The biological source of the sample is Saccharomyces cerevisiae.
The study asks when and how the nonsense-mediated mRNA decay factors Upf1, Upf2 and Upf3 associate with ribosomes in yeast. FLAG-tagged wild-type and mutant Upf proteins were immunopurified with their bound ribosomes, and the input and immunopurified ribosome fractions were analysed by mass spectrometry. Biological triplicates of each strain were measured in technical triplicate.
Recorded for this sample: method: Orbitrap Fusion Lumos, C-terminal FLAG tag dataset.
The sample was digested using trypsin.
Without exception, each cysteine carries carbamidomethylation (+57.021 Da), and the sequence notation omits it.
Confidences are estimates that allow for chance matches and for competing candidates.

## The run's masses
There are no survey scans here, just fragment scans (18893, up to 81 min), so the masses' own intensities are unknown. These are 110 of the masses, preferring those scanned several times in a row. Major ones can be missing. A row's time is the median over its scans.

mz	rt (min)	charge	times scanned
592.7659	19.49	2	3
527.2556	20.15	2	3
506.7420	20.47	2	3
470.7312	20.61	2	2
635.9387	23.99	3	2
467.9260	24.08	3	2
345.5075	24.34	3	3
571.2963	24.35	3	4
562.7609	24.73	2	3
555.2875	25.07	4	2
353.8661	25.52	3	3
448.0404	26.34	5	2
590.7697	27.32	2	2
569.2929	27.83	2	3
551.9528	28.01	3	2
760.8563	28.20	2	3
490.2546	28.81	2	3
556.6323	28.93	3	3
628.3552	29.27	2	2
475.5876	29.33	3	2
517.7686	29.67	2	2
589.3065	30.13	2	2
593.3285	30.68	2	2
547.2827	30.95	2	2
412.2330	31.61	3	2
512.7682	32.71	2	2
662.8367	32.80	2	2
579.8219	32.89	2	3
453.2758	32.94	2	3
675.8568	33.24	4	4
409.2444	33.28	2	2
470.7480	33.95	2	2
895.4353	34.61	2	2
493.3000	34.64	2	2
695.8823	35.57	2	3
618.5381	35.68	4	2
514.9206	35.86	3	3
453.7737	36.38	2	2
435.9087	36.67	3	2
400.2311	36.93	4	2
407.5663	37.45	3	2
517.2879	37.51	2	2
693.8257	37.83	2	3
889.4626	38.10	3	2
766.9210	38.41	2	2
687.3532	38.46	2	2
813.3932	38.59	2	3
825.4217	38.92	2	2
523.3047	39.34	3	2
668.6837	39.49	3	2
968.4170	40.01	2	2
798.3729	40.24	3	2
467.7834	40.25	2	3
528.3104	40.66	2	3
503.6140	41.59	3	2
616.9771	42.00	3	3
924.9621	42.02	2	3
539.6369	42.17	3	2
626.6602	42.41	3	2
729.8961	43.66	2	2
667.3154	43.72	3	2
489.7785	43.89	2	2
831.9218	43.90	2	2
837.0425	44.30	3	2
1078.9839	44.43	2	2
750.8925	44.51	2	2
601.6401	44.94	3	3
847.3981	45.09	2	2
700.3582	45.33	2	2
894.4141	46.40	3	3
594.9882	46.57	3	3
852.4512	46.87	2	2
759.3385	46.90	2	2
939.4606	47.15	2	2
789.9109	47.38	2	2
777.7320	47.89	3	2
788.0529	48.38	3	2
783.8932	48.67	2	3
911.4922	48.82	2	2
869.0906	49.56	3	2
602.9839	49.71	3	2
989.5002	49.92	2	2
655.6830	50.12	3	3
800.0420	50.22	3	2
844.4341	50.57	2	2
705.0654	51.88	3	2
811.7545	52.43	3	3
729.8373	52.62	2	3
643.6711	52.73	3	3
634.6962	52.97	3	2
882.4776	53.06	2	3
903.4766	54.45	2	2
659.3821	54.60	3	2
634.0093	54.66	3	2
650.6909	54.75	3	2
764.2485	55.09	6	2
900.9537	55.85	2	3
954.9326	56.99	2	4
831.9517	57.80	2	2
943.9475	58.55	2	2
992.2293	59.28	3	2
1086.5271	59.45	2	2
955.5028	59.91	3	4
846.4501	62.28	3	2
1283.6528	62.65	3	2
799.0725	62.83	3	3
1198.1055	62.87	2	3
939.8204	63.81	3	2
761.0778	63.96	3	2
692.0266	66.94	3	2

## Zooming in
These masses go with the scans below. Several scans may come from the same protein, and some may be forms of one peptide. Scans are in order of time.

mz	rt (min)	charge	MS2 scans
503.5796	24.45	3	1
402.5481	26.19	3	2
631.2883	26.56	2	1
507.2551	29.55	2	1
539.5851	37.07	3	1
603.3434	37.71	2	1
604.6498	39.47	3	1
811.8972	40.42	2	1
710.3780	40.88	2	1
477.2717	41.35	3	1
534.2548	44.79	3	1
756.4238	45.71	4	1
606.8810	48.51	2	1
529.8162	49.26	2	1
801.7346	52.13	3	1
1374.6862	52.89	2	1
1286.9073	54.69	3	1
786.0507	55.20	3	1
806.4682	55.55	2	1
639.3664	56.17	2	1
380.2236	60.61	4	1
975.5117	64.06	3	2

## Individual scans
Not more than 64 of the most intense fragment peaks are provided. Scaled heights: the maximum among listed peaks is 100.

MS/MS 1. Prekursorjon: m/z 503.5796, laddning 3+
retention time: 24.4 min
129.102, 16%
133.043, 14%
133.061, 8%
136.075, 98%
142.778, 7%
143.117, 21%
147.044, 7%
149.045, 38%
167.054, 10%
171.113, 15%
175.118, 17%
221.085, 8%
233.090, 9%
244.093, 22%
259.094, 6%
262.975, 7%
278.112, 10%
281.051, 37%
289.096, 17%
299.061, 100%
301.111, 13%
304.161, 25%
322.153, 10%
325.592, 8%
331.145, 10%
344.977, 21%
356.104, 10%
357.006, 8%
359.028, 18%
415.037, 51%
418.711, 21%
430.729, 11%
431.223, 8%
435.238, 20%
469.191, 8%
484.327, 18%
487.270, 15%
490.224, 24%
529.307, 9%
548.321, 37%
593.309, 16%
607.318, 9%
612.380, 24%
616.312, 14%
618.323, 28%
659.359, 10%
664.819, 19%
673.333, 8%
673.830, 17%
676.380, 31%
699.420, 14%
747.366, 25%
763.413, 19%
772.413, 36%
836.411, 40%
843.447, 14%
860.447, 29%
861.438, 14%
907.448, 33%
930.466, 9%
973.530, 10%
Possible peptides: {"YNEELLEKGEER": "99%"}
From: DNA repair and recombination protein RDH54 (RDH54, P38086)
Annotated peaks: imm. Y = 136.075, y1 = 175.118, b2 = 278.112, y2 = 304.161, y7^2+ = 430.729, y8^2+ = 487.270, y4 = 490.224, y10^2+ = 616.312, y5 = 618.323, y11-NH3^2+ = 664.819, y11^2+ = 673.333, y6 = 747.366, y7 = 860.447, y8 = 973.530

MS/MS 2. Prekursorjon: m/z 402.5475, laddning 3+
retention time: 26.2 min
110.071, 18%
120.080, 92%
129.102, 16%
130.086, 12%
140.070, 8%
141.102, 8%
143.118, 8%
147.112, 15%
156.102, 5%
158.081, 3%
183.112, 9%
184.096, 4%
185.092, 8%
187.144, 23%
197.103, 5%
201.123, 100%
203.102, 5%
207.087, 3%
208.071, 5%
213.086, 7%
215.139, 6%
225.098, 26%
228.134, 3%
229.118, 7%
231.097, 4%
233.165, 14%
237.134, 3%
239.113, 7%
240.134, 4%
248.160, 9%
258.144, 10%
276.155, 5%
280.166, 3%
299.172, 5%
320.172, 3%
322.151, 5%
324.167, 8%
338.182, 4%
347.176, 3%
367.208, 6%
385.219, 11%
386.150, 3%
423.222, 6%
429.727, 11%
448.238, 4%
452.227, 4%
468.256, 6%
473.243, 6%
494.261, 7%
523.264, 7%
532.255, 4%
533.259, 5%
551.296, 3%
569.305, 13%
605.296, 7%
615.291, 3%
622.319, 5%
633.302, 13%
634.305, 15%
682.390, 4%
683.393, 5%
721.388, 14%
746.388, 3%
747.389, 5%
Possible peptides: {"FISHVQAFEK": "99%"}
From: Clustered mitochondria protein 1 (CLU1, Q03690)
Annotated peaks: imm. H = 110.071, imm. F = 120.080, y1-H2O = 129.102, y1-NH3 = 130.086, y1 = 147.112, a2 = 233.165, y2-H2O = 258.144, y2 = 276.155, int. VQA = 299.172, int. ISH-H2O = 320.172, int. SHV = 324.167, int. ISH = 338.182, y3 = 423.222, y7^2+ = 429.727, int. SHVQ = 452.227, y8^2+ = 473.243, y4 = 494.261, y5-NH3 = 605.296, y5 = 622.319, y6 = 721.388

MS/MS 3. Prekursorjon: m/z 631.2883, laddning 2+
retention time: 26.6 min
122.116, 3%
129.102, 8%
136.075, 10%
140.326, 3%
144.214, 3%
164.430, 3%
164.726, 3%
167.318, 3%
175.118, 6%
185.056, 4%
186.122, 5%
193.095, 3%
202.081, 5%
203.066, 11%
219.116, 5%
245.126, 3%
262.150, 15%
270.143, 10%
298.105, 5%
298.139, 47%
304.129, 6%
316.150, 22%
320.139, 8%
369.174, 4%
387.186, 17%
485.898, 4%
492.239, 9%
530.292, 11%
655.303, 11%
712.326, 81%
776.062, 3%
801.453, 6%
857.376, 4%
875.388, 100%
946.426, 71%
Possible peptides: {"DSLAYGYTESR": "99%"}
From: Clustered mitochondria protein 1 (CLU1, Q03690)
Annotated peaks: imm. Y = 136.075, y1 = 175.118, b2-H2O = 185.056, b2 = 203.066, y2-NH3 = 245.126, y2 = 262.150, b3-H2O = 298.139, b3 = 316.150, b4-H2O = 369.174, b4 = 387.186, y4 = 492.239, y5 = 655.303, y6 = 712.326, y7-H2O = 857.376, y7 = 875.388, y8 = 946.426

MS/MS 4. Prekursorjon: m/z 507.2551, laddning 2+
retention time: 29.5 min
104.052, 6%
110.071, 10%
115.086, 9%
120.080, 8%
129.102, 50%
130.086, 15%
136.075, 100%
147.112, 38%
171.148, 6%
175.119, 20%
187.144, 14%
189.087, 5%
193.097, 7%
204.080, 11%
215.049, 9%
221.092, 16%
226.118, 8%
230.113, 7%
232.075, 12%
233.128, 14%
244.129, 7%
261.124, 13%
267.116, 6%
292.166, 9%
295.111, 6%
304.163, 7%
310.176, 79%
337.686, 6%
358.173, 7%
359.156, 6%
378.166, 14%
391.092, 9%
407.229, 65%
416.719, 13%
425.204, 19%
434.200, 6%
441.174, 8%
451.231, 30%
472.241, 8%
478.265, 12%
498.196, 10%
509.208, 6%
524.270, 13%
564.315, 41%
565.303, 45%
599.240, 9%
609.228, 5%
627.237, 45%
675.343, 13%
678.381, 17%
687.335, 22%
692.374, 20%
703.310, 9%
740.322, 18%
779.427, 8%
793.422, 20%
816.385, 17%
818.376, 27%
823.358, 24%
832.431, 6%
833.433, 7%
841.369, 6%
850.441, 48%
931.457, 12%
Possible peptides: {"YGTQIFER": "99%"}
From: Nucleoporin NUP120 (NUP120, P35729)
Annotated peaks: imm. F = 120.080, imm. Y = 136.075, y1 = 175.119, a2 = 193.097, b2 = 221.092, y2 = 304.163, y5-H2O^2+ = 337.686, y7-H2O^2+ = 416.719, y3-NH3 = 434.200, y3 = 451.231, y4 = 564.315, y5-NH3 = 675.343, y5 = 692.374, y6 = 793.422, y7-H2O = 832.431, y7 = 850.441

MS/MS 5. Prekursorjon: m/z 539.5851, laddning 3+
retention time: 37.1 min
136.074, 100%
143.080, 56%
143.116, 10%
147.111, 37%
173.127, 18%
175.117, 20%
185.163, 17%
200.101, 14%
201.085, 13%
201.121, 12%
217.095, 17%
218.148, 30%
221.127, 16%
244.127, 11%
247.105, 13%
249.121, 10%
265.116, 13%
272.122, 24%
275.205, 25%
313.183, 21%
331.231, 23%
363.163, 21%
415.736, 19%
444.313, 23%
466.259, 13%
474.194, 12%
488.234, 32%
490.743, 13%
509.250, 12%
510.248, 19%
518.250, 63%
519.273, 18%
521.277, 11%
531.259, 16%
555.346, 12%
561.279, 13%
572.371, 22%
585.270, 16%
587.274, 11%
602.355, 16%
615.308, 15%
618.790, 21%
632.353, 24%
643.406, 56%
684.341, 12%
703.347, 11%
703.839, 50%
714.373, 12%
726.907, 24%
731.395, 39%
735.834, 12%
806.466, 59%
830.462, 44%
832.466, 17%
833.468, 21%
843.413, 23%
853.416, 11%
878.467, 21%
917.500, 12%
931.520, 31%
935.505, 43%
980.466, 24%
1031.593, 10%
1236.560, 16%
Possible peptides: {"FNEM[Oxidation]VHEVFSSFK": "90%"}
From: Clustered mitochondria protein 1 (CLU1, Q03690)
Annotated peaks: y1 = 147.111, a3 = 363.163, b4-CH4SO = 474.194, y8^2+ = 490.743, p-CH4SO^3+ = 518.250, y9-H2O^2+ = 531.259, y5 = 615.308, y6 = 714.373, y7 = 843.413, y8 = 980.466

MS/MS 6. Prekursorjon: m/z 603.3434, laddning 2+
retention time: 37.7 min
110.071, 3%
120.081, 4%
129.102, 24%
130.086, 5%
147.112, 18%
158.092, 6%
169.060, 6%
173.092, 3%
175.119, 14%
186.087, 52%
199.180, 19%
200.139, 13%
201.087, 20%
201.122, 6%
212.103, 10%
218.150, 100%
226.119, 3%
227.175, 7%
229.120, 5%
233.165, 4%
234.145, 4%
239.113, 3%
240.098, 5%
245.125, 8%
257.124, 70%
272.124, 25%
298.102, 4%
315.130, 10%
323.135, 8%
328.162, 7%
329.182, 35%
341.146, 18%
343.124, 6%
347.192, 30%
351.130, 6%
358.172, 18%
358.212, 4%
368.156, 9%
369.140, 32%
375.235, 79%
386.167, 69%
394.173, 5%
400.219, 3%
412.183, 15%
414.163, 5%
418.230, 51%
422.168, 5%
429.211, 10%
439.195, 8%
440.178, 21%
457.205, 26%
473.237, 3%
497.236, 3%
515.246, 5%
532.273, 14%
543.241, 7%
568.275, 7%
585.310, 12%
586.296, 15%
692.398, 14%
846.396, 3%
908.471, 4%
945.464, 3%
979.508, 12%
Possible peptides: {"LIATDPTFLSK": "90%"}
From: Putative protease AXL1 (AXL1, P40851)
Annotated peaks: imm. F = 120.081, y1-H2O = 129.102, y1-NH3 = 130.086, y1 = 147.112, a2 = 199.180, b2 = 227.175, y2 = 234.145, y6 = 692.398, y8 = 908.471, y9 = 979.508

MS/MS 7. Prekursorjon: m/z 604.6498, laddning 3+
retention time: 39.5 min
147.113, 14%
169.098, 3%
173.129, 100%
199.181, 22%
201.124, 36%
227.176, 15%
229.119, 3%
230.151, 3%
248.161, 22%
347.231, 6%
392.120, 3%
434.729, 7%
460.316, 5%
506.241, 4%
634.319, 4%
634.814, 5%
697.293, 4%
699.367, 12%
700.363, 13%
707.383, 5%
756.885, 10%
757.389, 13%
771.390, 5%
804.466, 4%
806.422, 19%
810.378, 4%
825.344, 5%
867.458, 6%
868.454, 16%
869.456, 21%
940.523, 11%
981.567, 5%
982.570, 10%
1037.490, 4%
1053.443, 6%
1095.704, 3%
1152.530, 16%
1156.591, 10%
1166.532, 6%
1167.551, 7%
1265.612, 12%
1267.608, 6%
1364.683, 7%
Possible peptides: {"SLVDLQSEHDLDIVTK": "99%"}
From: Nucleoporin NUP120 (NUP120, P35729)
Annotated peaks: y1 = 147.113, a2 = 173.129, b2 = 201.124, int. DL = 229.119, y2-H2O = 230.151, y2 = 248.161, y3 = 347.231, y4 = 460.316, y11-NH3^2+ = 634.319, y12^2+ = 699.367, y13^2+ = 756.885, y13^2+ iso1 = 757.389, y14^2+ = 806.422, y8 = 940.523, y10 = 1156.591, y11-NH3 = 1267.608

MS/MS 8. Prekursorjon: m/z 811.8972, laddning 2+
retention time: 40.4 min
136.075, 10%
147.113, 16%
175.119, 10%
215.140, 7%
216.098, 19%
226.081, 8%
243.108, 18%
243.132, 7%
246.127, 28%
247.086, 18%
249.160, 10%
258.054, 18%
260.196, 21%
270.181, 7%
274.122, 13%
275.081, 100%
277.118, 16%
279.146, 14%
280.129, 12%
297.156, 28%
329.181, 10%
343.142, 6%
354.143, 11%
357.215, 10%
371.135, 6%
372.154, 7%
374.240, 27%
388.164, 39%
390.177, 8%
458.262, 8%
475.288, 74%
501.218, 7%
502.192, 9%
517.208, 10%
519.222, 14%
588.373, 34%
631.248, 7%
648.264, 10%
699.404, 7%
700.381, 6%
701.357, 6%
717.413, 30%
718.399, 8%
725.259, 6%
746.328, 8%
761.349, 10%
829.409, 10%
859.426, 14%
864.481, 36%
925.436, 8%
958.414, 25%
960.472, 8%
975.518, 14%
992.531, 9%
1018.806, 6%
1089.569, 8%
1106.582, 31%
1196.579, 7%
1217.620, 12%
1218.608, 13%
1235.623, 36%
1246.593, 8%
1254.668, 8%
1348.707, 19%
Possible peptides: {"NCLENQFEITNLK": "99%"}
From: Nucleoporin NUP120 (NUP120, P35729)
Annotated peaks: y1 = 147.113, int. IT = 215.140, int. TN = 216.098, int. NQ = 243.108, int. LE = 243.132, int. CL-CO = 246.127, a2 = 247.086, b2-NH3 = 258.054, y2 = 260.196, int. CL = 274.122, b2 = 275.081, int. FE = 277.118, int. ITN = 329.181, y3-NH3 = 357.215, b3-NH3 = 371.135, y3 = 374.240, b3 = 388.164, int. NQF = 390.177, y4-NH3 = 458.262, y4 = 475.288, b4 = 517.208, int. ENQF = 519.222, y5 = 588.373, b5 = 631.248, y6-H2O = 699.404, y6-NH3 = 700.381, y6 = 717.413, y7 = 864.481, y8-NH3 = 975.518, y8 = 992.531, y9 = 1106.582, y10-H2O = 1217.620, y10-NH3 = 1218.608, y10 = 1235.623, y11 = 1348.707

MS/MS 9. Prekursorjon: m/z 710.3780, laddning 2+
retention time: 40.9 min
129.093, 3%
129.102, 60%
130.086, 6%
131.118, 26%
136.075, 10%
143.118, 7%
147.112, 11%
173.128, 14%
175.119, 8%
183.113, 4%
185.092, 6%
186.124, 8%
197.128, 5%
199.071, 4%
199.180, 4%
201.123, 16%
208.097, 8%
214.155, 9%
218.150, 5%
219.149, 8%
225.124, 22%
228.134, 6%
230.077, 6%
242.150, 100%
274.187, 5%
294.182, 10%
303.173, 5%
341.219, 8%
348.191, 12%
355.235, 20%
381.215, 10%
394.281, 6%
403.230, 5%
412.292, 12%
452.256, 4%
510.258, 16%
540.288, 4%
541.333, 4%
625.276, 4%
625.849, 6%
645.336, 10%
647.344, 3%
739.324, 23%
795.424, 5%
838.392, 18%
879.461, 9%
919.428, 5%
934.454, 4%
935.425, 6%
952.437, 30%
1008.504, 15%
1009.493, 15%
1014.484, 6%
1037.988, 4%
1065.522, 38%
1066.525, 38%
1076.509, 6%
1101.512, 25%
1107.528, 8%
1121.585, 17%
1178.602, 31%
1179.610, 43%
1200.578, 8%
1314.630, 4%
Possible peptides: {"LQILNVNDESFK": "99%"}
From: Nucleoporin NUP120 (NUP120, P35729)
Annotated peaks: y1-H2O = 129.102, y1-NH3 = 130.086, y1 = 147.112, a2 = 214.155, b2-NH3 = 225.124, int. LN = 228.134, int. ND = 230.077, b2 = 242.150, y2 = 294.182, int. ILN = 341.219, b3 = 355.235, y3 = 381.215, y4 = 510.258, y5 = 625.276, y6 = 739.324, y7 = 838.392, y8 = 952.437, y9 = 1065.522, y9 iso1 = 1066.525, y10 = 1178.602, y10 iso1 = 1179.610

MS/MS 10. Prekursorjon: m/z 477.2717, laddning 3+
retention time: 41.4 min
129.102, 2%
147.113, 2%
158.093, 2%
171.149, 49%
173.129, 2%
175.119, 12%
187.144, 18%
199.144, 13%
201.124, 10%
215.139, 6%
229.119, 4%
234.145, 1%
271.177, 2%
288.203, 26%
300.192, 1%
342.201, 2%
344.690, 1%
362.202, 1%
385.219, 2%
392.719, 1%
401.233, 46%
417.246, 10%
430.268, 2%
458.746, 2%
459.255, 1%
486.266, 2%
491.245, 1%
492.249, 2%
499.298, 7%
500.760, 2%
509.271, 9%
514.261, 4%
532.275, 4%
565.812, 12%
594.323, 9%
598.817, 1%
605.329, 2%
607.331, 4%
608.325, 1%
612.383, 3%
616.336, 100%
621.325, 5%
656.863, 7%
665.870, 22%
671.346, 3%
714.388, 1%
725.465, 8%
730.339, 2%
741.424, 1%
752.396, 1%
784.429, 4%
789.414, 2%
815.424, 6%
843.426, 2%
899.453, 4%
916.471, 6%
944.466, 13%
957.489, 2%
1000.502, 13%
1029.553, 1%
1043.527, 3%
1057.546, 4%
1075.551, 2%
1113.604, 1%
Possible peptides: {"VVTLTDLRDELR": "99%"}
From: Nucleoporin NUP120 (NUP120, P35729)
Annotated peaks: y1-NH3 = 158.093, a2 = 171.149, int. VT-CO = 173.129, y1 = 175.119, int. TL-CO = 187.144, b2 = 199.144, int. VT = 201.124, int. TL = 215.139, y2-NH3 = 271.177, y2 = 288.203, b3 = 300.192, y5^2+ = 344.690, int. DLR = 385.219, y6-NH3^2+ = 392.719, y6^2+ = 401.233, y3 = 417.246, y7^2+ = 458.746, int. TDLR = 486.266, y8-NH3^2+ = 500.760, y8^2+ = 509.271, y4-H2O = 514.261, y4 = 532.275, y9^2+ = 565.812, y10-H2O^2+ = 607.331, y10^2+ = 616.336, y11-H2O^2+ = 656.863, y11^2+ = 665.870, y5-NH3 = 671.346, y6-NH3 = 784.429, y7-NH3 = 899.453, y8-NH3 = 1000.502
Probably mixed in: DILLPNIR, charge 2, m/z 477.29; its peaks: b2 = 229.119, b3 = 342.201, y4 = 499.298, y5 = 612.383, y6 = 725.465

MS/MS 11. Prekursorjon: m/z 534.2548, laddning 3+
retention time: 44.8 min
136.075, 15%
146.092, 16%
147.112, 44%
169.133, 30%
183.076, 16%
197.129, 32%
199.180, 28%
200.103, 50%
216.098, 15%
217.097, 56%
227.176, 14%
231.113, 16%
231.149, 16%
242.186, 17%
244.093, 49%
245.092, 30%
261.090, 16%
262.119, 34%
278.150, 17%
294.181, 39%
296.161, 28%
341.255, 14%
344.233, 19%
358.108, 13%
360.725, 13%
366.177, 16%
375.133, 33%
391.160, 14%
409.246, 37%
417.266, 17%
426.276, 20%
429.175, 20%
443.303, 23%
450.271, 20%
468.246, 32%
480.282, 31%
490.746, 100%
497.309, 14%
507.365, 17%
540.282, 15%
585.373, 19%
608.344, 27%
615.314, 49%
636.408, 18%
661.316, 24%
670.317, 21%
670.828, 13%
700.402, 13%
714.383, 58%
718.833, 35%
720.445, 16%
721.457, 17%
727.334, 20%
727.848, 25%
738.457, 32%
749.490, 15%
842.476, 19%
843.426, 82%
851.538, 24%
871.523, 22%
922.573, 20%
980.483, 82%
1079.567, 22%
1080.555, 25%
Compared with scan 5, this peptide measures about 15.99 Da lighter. Shared peaks include that scan's y1, y5, y6, y7, y8 and y8^2+.
Possible peptides: {"FNEMVHEVFSSFK": "99%"}
From: Clustered mitochondria protein 1 (CLU1, Q03690)
Annotated peaks: y1 = 147.112, int. NE-CO = 216.098, int. NE = 244.093, b2-NH3 = 245.092, int. EM = 261.090, b2 = 262.119, y2 = 294.181, int. VHE = 366.177, int. NEM = 375.133, b3 = 391.160, y4 = 468.246, y8^2+ = 490.746, y9^2+ = 540.282, y5 = 615.314, y11-H2O^2+ = 661.316, y11^2+ = 670.317, y6 = 714.383, y7 = 843.426, y8 = 980.483

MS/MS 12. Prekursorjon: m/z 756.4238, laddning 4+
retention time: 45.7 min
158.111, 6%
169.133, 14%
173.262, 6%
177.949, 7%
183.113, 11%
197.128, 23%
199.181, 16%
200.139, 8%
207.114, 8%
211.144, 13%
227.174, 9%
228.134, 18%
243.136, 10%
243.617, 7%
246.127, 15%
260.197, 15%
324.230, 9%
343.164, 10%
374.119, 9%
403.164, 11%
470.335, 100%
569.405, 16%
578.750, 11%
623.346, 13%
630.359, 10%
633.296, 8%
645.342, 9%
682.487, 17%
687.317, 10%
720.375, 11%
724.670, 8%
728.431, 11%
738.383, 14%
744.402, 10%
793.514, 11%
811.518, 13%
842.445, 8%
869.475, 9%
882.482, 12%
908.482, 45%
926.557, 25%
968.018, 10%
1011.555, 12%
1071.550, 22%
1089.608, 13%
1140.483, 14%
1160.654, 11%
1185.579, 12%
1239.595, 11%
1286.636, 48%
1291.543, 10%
Possible peptides: {"LNDEEIKKPTDGKPVVVAYDELVPLIK": "90%"}
From: Clustered mitochondria protein 1 (CLU1, Q03690)
Annotated peaks: a2 = 200.139, b2 = 228.134, y2 = 260.197, int. PLI = 324.230, b3 = 343.164, int. DEE = 374.119, y4 = 470.335, y5 = 569.405, y11^2+ = 630.359, y6 = 682.487, y7-H2O = 793.514, y7 = 811.518, b16^2+ = 882.482, y8 = 926.557, y9 = 1089.608, y10 = 1160.654
Probably mixed in: IITNYGIDSFTLR, charge 2, m/z 756.91; its peaks: b2 = 227.174, y6 = 738.383, y8 = 908.482, y9 = 1071.550, y11 = 1286.636

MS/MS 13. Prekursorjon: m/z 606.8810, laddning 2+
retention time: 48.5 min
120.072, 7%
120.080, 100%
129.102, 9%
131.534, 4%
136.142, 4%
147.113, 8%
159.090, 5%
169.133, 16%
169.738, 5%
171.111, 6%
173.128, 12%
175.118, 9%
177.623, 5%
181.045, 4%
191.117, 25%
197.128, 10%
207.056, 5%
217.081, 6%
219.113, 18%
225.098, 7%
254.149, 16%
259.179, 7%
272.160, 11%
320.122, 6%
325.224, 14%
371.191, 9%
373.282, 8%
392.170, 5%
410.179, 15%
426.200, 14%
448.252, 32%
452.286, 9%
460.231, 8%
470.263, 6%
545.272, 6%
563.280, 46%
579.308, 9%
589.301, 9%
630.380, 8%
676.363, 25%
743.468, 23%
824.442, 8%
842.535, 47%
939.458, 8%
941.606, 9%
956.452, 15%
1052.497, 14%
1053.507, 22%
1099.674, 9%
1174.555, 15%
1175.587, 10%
Possible peptides: {"LGTVVLQEILK": "99%"}
From: Putative protease AXL1 (AXL1, P40851)
Annotated peaks: y1-H2O = 129.102, y1 = 147.113, b2 = 171.111, b3-H2O = 254.149, b3 = 272.160, int. LQE = 371.191, y3 = 373.282, b5-H2O = 452.286, int. VLQE = 470.263, y5 = 630.380, y6 = 743.468, y7 = 842.535, y8 = 941.606, y10 = 1099.674

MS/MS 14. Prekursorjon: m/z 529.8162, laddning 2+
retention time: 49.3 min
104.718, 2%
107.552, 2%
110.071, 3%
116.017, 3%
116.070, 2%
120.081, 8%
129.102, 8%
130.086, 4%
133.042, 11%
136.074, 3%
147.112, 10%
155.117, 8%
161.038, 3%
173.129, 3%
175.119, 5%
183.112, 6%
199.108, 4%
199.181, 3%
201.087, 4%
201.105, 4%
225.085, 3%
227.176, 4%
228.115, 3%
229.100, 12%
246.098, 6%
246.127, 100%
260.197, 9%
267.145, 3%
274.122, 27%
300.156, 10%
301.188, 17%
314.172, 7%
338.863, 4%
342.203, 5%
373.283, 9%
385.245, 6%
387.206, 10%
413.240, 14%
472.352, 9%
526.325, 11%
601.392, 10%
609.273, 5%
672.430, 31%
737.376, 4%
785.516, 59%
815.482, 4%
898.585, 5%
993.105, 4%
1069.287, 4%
Possible peptides: {"CLLAEVLLK": "99%"}
From: Nucleoporin NUP120 (NUP120, P35729)
Annotated peaks: y1-H2O = 129.102, y1-NH3 = 130.086, a1 = 133.042, y1 = 147.112, int. LL-CO = 199.181, int. AE = 201.087, int. LL = 227.176, a2 = 246.127, y2 = 260.197, b2 = 274.122, int. AEV = 300.156, int. LAE = 314.172, int. EVL = 342.203, y3 = 373.283, b3 = 387.206, int. LAEV = 413.240, y4 = 472.352, y5 = 601.392, y6 = 672.430, y7 = 785.516, y8 = 898.585

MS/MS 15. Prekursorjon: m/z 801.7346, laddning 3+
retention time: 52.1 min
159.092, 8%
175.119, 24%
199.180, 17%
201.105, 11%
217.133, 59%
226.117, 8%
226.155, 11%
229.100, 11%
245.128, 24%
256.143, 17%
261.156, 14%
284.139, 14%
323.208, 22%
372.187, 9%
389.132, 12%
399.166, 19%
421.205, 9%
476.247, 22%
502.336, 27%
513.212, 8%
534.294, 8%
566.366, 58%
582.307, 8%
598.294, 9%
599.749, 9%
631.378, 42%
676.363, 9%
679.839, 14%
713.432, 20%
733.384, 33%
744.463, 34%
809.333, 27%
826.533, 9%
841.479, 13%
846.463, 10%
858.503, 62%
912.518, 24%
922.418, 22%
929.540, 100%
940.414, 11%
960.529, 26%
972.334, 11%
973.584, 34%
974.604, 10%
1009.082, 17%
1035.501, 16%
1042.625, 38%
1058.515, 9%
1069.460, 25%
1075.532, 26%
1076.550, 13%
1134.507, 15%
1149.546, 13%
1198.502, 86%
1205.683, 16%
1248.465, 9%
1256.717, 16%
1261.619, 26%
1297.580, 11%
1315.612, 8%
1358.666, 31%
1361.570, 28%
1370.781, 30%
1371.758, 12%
Possible peptides: {"IIM[Oxidation]AHNEDEEYLANLETILR": "99%"}
From: Nucleoporin NUP120 (NUP120, P35729)
Annotated peaks: y1 = 175.119, a2 = 199.180, y4 = 502.336, b5 = 582.307, b10^2+ = 599.749, y5 = 631.378, y6 = 744.463, y7-NH3 = 841.479, y7 = 858.503, y8-NH3 = 912.518, b8-H2O = 922.418, y8 = 929.540, b8 = 940.414, y9 = 1042.625, b9 = 1069.460, b10-CH4SO = 1134.507, b10 = 1198.502, y10 = 1205.683, b11 = 1361.570

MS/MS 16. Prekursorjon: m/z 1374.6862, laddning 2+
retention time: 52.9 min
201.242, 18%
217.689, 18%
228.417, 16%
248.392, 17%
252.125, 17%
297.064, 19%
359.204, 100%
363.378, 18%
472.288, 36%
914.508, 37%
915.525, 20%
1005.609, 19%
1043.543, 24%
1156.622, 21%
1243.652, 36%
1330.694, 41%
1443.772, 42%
Possible peptides: {"GVEYLDLEEEQLSSLEGSQGLIPSR": "90%"}
From: Mitochondrial import inner membrane translocase subunit TIM23 (TIM23, P32897)
Annotated peaks: y3 = 359.204, y4 = 472.288, y9 = 914.508, y10 = 1043.543, y11 = 1156.622, y12 = 1243.652, y13 = 1330.694, y14 = 1443.772

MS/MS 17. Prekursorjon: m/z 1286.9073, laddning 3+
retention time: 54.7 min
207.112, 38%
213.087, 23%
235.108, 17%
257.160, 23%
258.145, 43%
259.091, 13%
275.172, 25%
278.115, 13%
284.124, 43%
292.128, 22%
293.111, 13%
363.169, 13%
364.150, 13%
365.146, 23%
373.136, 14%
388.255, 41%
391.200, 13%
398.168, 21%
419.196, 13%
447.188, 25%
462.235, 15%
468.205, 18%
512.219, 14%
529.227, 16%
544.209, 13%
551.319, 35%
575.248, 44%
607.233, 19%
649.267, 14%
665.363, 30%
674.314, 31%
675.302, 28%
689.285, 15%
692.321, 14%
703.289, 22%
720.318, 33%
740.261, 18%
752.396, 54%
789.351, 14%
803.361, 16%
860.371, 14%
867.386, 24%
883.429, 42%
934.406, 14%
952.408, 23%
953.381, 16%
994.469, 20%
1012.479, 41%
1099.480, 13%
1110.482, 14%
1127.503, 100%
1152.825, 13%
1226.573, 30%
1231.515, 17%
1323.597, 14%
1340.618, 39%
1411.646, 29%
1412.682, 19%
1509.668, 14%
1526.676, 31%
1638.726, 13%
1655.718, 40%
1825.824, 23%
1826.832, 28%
Possible peptides: {"AYEENLFSYNPDAYQVEGIEDANVDEMSNYLQK": "99%"}
From: Clustered mitochondria protein 1 (CLU1, Q03690)
Annotated peaks: a2 = 207.112, int. PD = 213.087, b2 = 235.108, y2-H2O = 257.160, y2-NH3 = 258.145, int. EE = 259.091, y2 = 275.172, int. YN = 278.115, int. PDA = 284.124, int. YQ = 292.128, int. YE = 293.111, int. AYQ = 363.169, b3 = 364.150, int. SYN = 365.146, int. EEN = 373.136, y3 = 388.255, int. YQV = 391.200, int. FSY = 398.168, int. PDAY = 447.188, int. NLFS = 462.235, y4 = 551.319, int. PDAYQ = 575.248, b5 = 607.233, y5 = 665.363, int. PDAYQV = 674.314, a6 = 692.321, b6-NH3 = 703.289, b6 = 720.318, y6 = 752.396, b7 = 867.386, y7 = 883.429, y8-H2O = 994.469, y8 = 1012.479, b9-H2O = 1099.480, y9-NH3 = 1110.482, y9 = 1127.503, y10 = 1226.573, b10 = 1231.515, y11-NH3 = 1323.597, y11 = 1340.618, y12 = 1411.646, y13-NH3 = 1509.668, y13 = 1526.676, y14 = 1655.718, y16 = 1825.824, y16 iso1 = 1826.832

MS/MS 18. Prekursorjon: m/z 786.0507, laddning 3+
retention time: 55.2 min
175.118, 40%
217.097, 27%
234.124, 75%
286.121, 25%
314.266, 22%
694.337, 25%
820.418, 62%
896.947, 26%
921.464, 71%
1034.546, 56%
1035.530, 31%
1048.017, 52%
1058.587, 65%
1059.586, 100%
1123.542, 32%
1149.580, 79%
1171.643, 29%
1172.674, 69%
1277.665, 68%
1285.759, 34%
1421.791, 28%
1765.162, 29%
Possible peptides: {"NFNDEFQAIKDLTTSTLQDR": "90%"}
From: Clustered mitochondria protein 1 (CLU1, Q03690)
Annotated peaks: y1 = 175.118, a2 = 234.124, y7 = 820.418, y8 = 921.464, y9 = 1034.546, y18^2+ = 1048.017, y10 = 1149.580, y11 = 1277.665

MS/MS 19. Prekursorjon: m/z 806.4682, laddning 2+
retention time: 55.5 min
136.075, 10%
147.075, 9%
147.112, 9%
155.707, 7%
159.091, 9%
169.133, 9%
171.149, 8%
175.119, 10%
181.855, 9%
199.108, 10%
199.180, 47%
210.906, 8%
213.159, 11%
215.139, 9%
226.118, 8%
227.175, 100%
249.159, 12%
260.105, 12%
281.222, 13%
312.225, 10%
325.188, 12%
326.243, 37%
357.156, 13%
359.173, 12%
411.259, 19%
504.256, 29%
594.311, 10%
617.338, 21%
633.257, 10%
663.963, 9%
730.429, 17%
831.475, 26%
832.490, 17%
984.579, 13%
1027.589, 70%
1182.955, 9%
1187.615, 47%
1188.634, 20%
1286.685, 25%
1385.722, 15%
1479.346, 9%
Possible peptides: {"ILVVCPVTLIGNWK": "99%"}
From: DNA repair and recombination protein RDH54 (RDH54, P38086)
Annotated peaks: y1 = 147.112, imm. W = 159.091, a2 = 199.180, int. LV = 213.159, int. TL = 215.139, b2 = 227.175, int. VC = 260.105, int. LVV = 312.225, b3 = 326.243, int. VCP = 357.156, int. VVC = 359.173, int. PVTL = 411.259, y4 = 504.256, y10^2+ = 594.311, y5 = 617.338, y6 = 730.429, y7 = 831.475, y9 = 1027.589, y10 = 1187.615, y11 = 1286.685

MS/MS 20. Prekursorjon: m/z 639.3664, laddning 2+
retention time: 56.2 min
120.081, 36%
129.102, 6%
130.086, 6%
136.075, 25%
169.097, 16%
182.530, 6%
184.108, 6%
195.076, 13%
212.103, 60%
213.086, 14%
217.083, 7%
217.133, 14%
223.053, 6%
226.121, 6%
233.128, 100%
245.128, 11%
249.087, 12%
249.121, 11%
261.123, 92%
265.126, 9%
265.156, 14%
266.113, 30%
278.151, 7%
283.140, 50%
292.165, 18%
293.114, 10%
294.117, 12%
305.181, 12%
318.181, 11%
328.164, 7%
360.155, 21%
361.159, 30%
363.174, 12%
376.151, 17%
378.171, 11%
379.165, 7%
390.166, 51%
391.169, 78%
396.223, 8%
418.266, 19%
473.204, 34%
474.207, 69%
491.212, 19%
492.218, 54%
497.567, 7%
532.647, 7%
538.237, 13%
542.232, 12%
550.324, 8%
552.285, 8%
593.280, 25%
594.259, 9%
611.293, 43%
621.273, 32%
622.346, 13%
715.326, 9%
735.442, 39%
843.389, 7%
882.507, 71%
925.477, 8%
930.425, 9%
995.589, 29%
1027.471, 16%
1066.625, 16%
Possible peptides: {"NPAIFGFLLSAK": "99%"}
From: DNA repair and recombination protein RDH54 (RDH54, P38086)
Annotated peaks: imm. F = 120.081, y1-H2O = 129.102, y1-NH3 = 130.086, a2 = 184.108, b2-NH3 = 195.076, b2 = 212.103, b3-H2O = 265.126, b3-NH3 = 266.113, b3 = 283.140, y3 = 305.181, int. IFG = 318.181, b4 = 396.223, y4 = 418.266, y7 = 735.442, y8 = 882.507, y9 = 995.589, y10 = 1066.625

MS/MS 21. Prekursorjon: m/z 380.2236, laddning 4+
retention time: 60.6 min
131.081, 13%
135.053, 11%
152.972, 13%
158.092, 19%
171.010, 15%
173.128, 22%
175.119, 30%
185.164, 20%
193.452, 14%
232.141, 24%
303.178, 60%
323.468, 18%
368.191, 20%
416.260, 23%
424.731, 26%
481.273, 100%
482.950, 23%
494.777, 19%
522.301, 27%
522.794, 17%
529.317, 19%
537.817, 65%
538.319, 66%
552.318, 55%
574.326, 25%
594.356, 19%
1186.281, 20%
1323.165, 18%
Possible peptides: {"NLLSVAYKNVIGAR": "60%"}
From: Protein BMH1 (BMH1, P29311) (or a close relative), if the peptide is right
Annotated peaks: y1-NH3 = 158.092, y1 = 175.119, y3 = 303.178, y4 = 416.260

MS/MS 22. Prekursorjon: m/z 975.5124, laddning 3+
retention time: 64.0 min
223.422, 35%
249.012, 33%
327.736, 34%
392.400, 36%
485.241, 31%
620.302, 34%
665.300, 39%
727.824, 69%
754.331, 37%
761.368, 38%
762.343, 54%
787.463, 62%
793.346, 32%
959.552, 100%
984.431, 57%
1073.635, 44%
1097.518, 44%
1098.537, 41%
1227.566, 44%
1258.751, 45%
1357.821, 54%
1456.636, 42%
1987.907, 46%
Possible peptides: {"HLSETADETLENNIVSVLTAGVNSVAIK": "90%"}
From: Ubiquitin carboxyl-terminal hydrolase RPN11 (RPN11, P43588)
Annotated peaks: b13^2+ = 727.824, b7 = 754.331, y8 = 787.463, y10 = 959.552, b9 = 984.431, b10 = 1097.518, y13 = 1258.751, y14 = 1357.821

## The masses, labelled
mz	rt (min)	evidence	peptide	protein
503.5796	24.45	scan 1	YNEELLEKGEER	RDH54
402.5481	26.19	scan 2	FISHVQAFEK	CLU1
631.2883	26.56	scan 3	DSLAYGYTESR	CLU1
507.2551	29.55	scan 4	YGTQIFER	NUP120
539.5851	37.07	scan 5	FNEM[Oxidation]VHEVFSSFK	CLU1
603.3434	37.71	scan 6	LIATDPTFLSK	AXL1
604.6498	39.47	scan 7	SLVDLQSEHDLDIVTK	NUP120
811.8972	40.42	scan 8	NCLENQFEITNLK	NUP120
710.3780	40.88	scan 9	LQILNVNDESFK	NUP120
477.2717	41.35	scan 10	VVTLTDLRDELR	NUP120
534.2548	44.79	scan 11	FNEMVHEVFSSFK	CLU1
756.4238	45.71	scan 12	LNDEEIKKPTDGKPVVVAYDELVPLIK	CLU1
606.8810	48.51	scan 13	LGTVVLQEILK	AXL1
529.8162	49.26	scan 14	CLLAEVLLK	NUP120
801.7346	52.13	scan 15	IIM[Oxidation]AHNEDEEYLANLETILR	NUP120
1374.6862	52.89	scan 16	GVEYLDLEEEQLSSLEGSQGLIPSR	TIM23
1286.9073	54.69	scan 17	AYEENLFSYNPDAYQVEGIEDANVDEMSNYLQK	CLU1
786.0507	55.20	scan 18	NFNDEFQAIKDLTTSTLQDR	CLU1
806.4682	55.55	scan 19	ILVVCPVTLIGNWK	RDH54
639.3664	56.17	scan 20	NPAIFGFLLSAK	RDH54
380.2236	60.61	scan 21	NLLSVAYKNVIGAR (uncertain)	BMH1 (or a close relative), if the peptide is right
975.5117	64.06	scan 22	HLSETADETLENNIVSVLTAGVNSVAIK	RPN11

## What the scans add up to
- Scans 1, 19 and 20: 3 peptides of DNA repair and recombination protein RDH54 (RDH54, P38086). These scans cover residues 389-402, 547-558 and 730-741 of its 958 residues.
- Scans 2, 3, 5, 11, 12, 17 and 18: 6 peptides of Clustered mitochondria protein 1 (CLU1, Q03690). These scans cover residues 186-198, 302-311, 360-379, 640-672, 784-810 and 1143-1153 of its 1277 residues.
- Scans 4, 7, 8, 9, 10, 14 and 15: 7 peptides of Nucleoporin NUP120 (NUP120, P35729). These scans cover residues 363-374, 385-400, 415-422, 432-451, 556-568, 673-681 and 1024-1035 of its 1037 residues.
- Scans 6 and 13: 2 peptides of Putative protease AXL1 (AXL1, P40851). These scans cover residues 728-738 and 1144-1154 of its 1208 residues.